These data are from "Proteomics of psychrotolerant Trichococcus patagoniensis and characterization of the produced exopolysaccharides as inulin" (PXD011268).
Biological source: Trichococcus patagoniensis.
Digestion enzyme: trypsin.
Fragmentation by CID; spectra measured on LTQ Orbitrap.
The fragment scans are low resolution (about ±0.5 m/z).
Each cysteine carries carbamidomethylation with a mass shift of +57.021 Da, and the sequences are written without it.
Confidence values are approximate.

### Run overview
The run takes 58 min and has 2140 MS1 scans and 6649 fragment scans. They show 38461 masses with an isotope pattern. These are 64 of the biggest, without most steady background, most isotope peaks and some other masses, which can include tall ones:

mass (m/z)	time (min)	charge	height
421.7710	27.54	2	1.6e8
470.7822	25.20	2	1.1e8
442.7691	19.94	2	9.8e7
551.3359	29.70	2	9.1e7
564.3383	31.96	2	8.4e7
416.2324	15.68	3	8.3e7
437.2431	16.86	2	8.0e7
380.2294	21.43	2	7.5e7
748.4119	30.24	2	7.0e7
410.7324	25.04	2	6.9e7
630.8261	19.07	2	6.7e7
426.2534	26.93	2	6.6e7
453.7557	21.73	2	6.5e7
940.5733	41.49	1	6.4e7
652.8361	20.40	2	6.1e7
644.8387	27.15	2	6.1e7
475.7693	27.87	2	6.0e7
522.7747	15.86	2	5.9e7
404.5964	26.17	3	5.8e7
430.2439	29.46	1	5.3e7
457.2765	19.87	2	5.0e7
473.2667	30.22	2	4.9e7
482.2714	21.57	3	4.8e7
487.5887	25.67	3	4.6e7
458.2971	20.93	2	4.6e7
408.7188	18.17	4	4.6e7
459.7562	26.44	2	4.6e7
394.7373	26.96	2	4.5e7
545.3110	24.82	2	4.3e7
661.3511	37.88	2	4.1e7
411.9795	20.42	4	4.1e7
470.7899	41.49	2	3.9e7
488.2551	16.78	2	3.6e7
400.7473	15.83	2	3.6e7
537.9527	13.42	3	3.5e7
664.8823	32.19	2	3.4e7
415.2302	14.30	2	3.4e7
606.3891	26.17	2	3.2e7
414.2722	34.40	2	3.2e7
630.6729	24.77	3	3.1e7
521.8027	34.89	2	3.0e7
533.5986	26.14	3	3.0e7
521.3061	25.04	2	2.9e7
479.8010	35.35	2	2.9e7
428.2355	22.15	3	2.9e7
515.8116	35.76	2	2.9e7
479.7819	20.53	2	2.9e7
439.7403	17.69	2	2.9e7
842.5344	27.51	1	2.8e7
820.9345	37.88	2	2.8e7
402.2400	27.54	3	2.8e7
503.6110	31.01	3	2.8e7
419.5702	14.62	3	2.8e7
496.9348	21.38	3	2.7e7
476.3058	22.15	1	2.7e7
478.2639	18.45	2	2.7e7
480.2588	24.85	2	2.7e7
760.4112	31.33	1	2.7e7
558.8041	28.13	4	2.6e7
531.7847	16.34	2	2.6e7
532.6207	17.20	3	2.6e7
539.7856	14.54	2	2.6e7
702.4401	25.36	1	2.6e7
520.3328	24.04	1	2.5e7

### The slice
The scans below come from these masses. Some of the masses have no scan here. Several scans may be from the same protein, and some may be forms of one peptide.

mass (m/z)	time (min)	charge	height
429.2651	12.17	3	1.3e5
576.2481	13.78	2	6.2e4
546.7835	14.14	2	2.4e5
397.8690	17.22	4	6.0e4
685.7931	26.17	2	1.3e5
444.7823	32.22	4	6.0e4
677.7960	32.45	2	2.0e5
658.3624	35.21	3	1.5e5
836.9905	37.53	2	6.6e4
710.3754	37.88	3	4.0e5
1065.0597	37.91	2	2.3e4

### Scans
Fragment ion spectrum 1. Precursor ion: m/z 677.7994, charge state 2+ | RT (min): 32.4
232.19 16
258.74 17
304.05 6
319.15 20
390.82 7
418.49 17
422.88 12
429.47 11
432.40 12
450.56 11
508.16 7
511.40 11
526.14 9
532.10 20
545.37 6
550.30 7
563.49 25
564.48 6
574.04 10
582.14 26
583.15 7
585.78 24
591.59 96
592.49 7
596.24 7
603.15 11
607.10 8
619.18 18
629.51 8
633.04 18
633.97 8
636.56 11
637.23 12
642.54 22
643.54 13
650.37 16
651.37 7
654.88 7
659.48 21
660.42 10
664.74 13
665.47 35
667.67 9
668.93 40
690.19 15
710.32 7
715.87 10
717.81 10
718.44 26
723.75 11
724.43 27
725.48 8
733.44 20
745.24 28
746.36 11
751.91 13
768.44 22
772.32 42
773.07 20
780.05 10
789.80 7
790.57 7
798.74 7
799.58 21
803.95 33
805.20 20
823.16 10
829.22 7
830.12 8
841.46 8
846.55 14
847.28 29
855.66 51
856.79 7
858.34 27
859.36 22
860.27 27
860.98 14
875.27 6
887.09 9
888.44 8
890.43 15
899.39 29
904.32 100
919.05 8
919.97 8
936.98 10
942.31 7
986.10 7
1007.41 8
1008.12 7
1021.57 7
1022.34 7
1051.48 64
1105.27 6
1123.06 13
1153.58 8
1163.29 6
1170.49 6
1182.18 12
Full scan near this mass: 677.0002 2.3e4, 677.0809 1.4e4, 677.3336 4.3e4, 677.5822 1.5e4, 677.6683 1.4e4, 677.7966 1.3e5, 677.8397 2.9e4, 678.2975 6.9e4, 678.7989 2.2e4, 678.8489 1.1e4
Match: TAMFGEDANWGR, 99%
Protein: Arginine biosynthesis bifunctional protein ArgJ (argJ, A0A2T5IIL9)
Peak assignments: 232.19 -> y2, 304.05 -> b3, 508.16 -> b5, 532.10 -> y4, 591.59 -> y10++, 603.15 -> y5, 619.18 -> b6-H2O, 637.23 -> b6, 668.93 -> precursor-H2O++, 718.44 -> y6, 823.16 -> b8, 829.22 -> y7-H2O, 847.28 -> y7, 904.32 -> y8, 1051.48 -> y9, 1163.29 -> b11-NH3

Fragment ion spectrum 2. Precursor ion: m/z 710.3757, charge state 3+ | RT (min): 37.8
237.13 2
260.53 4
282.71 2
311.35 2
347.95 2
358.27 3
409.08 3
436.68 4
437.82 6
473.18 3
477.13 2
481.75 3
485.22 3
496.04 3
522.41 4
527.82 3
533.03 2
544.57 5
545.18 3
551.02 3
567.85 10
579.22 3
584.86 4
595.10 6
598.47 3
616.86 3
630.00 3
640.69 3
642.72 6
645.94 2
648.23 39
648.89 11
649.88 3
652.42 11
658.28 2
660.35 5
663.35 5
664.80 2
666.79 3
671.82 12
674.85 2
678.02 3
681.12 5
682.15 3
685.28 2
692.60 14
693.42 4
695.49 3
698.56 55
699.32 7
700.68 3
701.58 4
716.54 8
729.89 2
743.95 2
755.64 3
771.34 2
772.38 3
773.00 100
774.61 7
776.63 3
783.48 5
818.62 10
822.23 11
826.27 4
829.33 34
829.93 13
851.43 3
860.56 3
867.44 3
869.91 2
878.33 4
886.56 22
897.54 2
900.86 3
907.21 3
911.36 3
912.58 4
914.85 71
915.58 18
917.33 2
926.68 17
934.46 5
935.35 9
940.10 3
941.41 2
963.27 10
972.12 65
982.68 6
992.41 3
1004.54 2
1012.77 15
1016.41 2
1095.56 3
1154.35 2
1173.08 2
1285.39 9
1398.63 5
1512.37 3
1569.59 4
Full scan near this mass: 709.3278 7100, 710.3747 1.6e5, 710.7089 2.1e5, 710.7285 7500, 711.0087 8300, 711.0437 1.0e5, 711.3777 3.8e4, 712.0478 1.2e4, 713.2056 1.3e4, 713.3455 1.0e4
Match: DANGNLLQDGDTVTVIKDLK, 99%
Protein: Protein YjdM (C8U37_10578, A0A2T5IN39)
Peak assignments: 595.10 -> y11++, 648.23 -> b13-H2O++ or y18+++, 652.42 -> y12++, 716.54 -> y13++, 773.00 -> y14++, 826.27 -> b8, 829.33 -> y15++, 886.56 -> y16++, 914.85 -> y17++, 915.58 -> y8, 926.68 -> b18-H2O++, 935.35 -> b18++, 941.41 -> b9, 963.27 -> y18-H2O++, 972.12 -> y18++

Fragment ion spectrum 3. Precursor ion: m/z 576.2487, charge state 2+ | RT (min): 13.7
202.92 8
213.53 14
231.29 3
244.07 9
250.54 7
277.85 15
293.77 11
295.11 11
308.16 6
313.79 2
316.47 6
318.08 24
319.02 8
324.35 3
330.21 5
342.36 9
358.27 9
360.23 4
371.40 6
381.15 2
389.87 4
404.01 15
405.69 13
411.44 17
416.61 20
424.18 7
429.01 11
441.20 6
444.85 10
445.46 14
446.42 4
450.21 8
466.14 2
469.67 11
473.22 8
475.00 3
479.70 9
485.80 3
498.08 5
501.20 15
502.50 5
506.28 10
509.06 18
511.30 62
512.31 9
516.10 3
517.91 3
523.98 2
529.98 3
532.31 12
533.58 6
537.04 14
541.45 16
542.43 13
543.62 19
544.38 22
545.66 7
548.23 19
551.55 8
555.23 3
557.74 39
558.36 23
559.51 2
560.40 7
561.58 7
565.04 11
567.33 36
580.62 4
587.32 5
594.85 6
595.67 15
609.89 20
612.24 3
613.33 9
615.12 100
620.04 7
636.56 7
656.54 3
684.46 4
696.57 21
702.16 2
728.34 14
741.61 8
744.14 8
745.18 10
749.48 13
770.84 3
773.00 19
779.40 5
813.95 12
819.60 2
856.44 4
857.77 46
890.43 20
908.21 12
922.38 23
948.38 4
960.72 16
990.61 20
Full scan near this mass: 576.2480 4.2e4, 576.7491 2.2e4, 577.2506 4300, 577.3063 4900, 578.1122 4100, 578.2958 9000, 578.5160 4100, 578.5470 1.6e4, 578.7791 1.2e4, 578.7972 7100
Match: M[+15.9949]M[+15.9949]ELPNCPK, 90%
Protein: Protein YjdM (C8U37_10578, A0A2T5IN39)
Peak assignments: 244.07 -> y2, 295.11 -> b2, 404.01 -> y3, 424.18 -> b3, 537.04 -> b4, 567.33 -> precursor-H2O++, 615.12 -> y5, 728.34 -> y6, 908.21 -> b7

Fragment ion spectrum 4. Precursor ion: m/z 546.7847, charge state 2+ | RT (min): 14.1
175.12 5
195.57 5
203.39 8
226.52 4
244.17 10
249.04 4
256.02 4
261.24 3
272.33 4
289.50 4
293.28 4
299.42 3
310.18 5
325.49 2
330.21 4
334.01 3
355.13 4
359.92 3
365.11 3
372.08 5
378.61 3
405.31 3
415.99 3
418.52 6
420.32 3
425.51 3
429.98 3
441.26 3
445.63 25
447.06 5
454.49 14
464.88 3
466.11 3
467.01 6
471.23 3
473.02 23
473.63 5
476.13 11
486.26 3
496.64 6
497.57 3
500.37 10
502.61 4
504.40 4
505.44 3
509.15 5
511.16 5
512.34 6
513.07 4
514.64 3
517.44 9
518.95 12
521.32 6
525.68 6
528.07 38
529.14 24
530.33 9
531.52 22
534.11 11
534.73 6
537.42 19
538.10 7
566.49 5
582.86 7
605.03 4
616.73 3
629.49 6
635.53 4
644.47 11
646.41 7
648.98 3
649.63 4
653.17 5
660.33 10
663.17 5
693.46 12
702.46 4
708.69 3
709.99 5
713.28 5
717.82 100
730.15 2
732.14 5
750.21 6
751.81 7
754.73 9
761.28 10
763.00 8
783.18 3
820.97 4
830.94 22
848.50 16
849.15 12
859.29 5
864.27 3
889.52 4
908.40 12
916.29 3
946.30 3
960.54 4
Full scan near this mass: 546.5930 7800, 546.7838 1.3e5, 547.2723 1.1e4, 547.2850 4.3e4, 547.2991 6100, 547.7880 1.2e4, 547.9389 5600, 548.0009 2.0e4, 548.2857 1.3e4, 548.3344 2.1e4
Match: AIM[+15.9949]TTDTVPK, 99%
Protein: Arginine biosynthesis bifunctional protein ArgJ (argJ, A0A2T5IIL9)
Peak assignments: 244.17 -> y2, 534.11 -> b5, 660.33 -> y6, 750.21 -> b7, 761.28 -> y7, 849.15 -> b8, 908.40 -> y8, 946.30 -> b9

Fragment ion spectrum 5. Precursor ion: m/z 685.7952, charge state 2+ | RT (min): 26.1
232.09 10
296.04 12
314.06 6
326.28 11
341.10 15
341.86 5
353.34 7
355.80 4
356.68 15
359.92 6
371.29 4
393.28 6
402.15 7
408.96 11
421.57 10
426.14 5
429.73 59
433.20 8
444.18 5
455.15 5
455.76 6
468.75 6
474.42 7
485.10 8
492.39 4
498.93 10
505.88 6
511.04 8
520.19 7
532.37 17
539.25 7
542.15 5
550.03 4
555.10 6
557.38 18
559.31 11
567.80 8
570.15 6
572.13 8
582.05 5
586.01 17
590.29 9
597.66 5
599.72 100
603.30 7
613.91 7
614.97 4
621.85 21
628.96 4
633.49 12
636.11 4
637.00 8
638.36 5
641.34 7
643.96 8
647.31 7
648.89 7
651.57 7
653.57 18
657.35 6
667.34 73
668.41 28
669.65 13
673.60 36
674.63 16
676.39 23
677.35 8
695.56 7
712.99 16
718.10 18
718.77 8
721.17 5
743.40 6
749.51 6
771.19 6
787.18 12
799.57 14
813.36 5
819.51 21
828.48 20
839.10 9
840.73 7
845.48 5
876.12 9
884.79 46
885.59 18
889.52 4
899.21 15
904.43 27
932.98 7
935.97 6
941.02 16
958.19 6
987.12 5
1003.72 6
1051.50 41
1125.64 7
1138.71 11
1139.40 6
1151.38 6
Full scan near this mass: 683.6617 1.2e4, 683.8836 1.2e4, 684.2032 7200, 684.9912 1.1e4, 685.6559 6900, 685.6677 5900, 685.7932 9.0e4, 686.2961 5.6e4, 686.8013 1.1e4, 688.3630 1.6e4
Relative to scan 1, the neutral mass is about 15.99 Da heavier. Shared peaks include that scan's y2, y4, y5, y8 and y9. Moved by the same mass, divided by the ion's charge: scan 1's y10++ to 599.72.
Match: TAM[+15.9949]FGEDANWGR, 99%
Protein: Arginine biosynthesis bifunctional protein ArgJ (argJ, A0A2T5IIL9)
Peak assignments: 232.09 -> y2, 532.37 -> y4, 599.72 -> y10++, 603.30 -> y5, 904.43 -> y8, 1051.50 -> y9, 1139.40 -> b10

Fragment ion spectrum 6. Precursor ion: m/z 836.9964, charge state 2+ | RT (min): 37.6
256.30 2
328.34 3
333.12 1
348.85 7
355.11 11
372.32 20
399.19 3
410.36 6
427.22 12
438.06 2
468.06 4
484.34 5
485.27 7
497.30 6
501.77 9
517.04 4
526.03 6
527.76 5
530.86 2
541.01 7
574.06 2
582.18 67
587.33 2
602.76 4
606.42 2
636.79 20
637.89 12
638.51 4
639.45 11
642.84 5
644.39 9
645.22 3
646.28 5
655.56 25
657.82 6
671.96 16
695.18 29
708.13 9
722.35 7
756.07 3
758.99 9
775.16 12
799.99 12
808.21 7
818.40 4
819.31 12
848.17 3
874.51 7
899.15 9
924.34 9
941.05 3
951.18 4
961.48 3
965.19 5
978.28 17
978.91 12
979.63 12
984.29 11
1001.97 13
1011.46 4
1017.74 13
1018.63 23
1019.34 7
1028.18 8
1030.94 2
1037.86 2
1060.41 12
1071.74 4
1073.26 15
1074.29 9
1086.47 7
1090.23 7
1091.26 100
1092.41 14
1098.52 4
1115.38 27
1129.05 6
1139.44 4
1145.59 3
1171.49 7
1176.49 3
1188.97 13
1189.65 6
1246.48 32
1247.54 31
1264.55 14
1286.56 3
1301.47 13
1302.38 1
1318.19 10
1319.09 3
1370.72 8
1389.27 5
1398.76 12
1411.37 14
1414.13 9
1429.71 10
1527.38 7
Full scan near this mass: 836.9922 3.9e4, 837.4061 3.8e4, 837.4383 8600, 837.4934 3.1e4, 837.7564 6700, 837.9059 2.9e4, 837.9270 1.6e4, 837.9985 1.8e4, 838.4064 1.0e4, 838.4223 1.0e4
Match: GVQAAGGNPLIIPIGAPK, 99%
Protein: Putative glutamine amidotransferase (C8U37_1125, A0A2T5IIT3)
Peak assignments: 355.11 -> y4-NH3, 399.19 -> a5, 427.22 -> b5, 468.06 -> y5-NH3, 485.27 -> y5, 541.01 -> b7, 582.18 -> y6, 695.18 -> y7, 758.99 -> y16++, 848.17 -> b10-NH3, 961.48 -> b11-NH3, 978.28 -> b11, 1018.63 -> y10, 1091.26 -> b12, 1092.41 -> b12 isotope, 1189.65 -> y12, 1246.48 -> y13, 1247.54 -> y13 isotope, 1301.47 -> b14, 1302.38 -> b14 isotope, 1429.71 -> b16

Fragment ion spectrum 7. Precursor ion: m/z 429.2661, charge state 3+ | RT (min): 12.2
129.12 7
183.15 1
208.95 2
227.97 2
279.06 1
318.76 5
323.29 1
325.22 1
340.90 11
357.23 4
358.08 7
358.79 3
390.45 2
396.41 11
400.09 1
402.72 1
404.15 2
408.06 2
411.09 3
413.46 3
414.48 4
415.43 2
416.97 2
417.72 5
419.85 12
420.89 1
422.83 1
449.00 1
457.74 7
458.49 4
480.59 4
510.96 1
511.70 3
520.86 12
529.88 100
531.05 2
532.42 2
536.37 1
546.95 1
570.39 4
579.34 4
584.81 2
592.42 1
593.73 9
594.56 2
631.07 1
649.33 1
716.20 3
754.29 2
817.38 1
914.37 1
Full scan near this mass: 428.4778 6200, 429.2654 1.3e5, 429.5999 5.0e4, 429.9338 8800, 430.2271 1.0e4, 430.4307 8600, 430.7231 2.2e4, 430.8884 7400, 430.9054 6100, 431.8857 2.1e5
Match: VKGSPTALKVGTK, 99%
Protein: Protein YjdM (C8U37_10578, A0A2T5IN39)
Peak assignments: 129.12 -> y1-H2O, 227.97 -> b2, 340.90 -> b11-H2O+++, 358.79 -> y7++, 396.41 -> y12+++, 404.15 -> y4, 457.74 -> y9++, 520.86 -> y11-H2O++, 529.88 -> y11++, 532.42 -> y5, 593.73 -> y12++, 716.20 -> y7

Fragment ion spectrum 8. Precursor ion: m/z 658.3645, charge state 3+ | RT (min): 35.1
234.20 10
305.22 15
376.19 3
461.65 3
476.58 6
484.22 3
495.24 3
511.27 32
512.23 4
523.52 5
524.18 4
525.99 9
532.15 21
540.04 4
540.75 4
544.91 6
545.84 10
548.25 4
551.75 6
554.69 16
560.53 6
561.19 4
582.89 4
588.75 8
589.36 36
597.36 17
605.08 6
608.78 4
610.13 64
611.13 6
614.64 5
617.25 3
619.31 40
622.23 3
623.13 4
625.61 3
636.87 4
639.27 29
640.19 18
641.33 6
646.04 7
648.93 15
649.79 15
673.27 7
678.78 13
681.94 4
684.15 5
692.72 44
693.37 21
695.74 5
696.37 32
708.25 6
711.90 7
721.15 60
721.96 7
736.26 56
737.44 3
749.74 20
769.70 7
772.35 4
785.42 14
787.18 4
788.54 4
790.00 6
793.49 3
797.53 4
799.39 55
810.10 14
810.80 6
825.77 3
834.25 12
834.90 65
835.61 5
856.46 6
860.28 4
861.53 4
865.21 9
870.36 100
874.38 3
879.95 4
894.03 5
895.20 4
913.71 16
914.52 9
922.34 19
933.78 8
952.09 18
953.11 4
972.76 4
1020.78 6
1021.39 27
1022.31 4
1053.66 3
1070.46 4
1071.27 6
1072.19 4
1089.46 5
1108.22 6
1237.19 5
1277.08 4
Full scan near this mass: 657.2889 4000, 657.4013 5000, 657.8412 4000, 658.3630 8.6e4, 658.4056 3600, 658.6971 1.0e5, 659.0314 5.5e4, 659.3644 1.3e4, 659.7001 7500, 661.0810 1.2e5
Match: KGVQAIVPEVSEFGGVAASK, 99%
Protein: Arginine biosynthesis bifunctional protein ArgJ (argJ, A0A2T5IIL9)
Peak assignments: 234.20 -> y2, 305.22 -> y3, 376.19 -> y4, 476.58 -> y10++, 484.22 -> b5, 511.27 -> b10++, 525.99 -> y11++, 532.15 -> y6, 545.84 -> b11-H2O++, 554.69 -> b11++, 589.36 -> y7, 597.36 -> b6, 610.13 -> b12-H2O++, 619.31 -> b12++, 639.27 -> y13++, 692.72 -> b13++, 696.37 -> b7, 721.15 -> b14++, 736.26 -> y8, 737.44 -> y8 isotope, 749.74 -> b15++, 793.49 -> b8, 799.39 -> b16++, 834.90 -> b17++, 865.21 -> y9, 870.36 -> b18++, 913.71 -> b19++ or y19-H2O++, 922.34 -> b9, 1021.39 -> b10, 1022.31 -> b10 isotope

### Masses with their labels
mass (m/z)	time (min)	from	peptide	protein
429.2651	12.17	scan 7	VKGSPTALKVGTK	Protein YjdM (A0A2T5IN39)
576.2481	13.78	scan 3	M[+15.9949]M[+15.9949]ELPNCPK	Protein YjdM (A0A2T5IN39)
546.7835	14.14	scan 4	AIM[+15.9949]TTDTVPK	argJ
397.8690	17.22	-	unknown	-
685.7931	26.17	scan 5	TAM[+15.9949]FGEDANWGR	argJ
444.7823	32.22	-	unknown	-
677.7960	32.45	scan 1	TAMFGEDANWGR	argJ
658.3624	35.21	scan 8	KGVQAIVPEVSEFGGVAASK	argJ
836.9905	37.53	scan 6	GVQAAGGNPLIIPIGAPK	Putative glutamine amidotransferase (A0A2T5IIT3)
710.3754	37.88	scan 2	DANGNLLQDGDTVTVIKDLK	Protein YjdM (A0A2T5IN39)
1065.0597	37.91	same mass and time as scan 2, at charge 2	DANGNLLQDGDTVTVIKDLK	Protein YjdM (A0A2T5IN39)

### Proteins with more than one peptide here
- Scans 1, 4, 5 and 8: 3 peptides of Arginine biosynthesis bifunctional protein ArgJ (argJ, A0A2T5IIL9). These scans cover residues 129-158 and 310-321 of its 408 residues.
- Scans 2, 3 and 7: 3 peptides of Protein YjdM (C8U37_10578, A0A2T5IN39). These scans cover residues 1-9 and 48-80 of its 113 residues.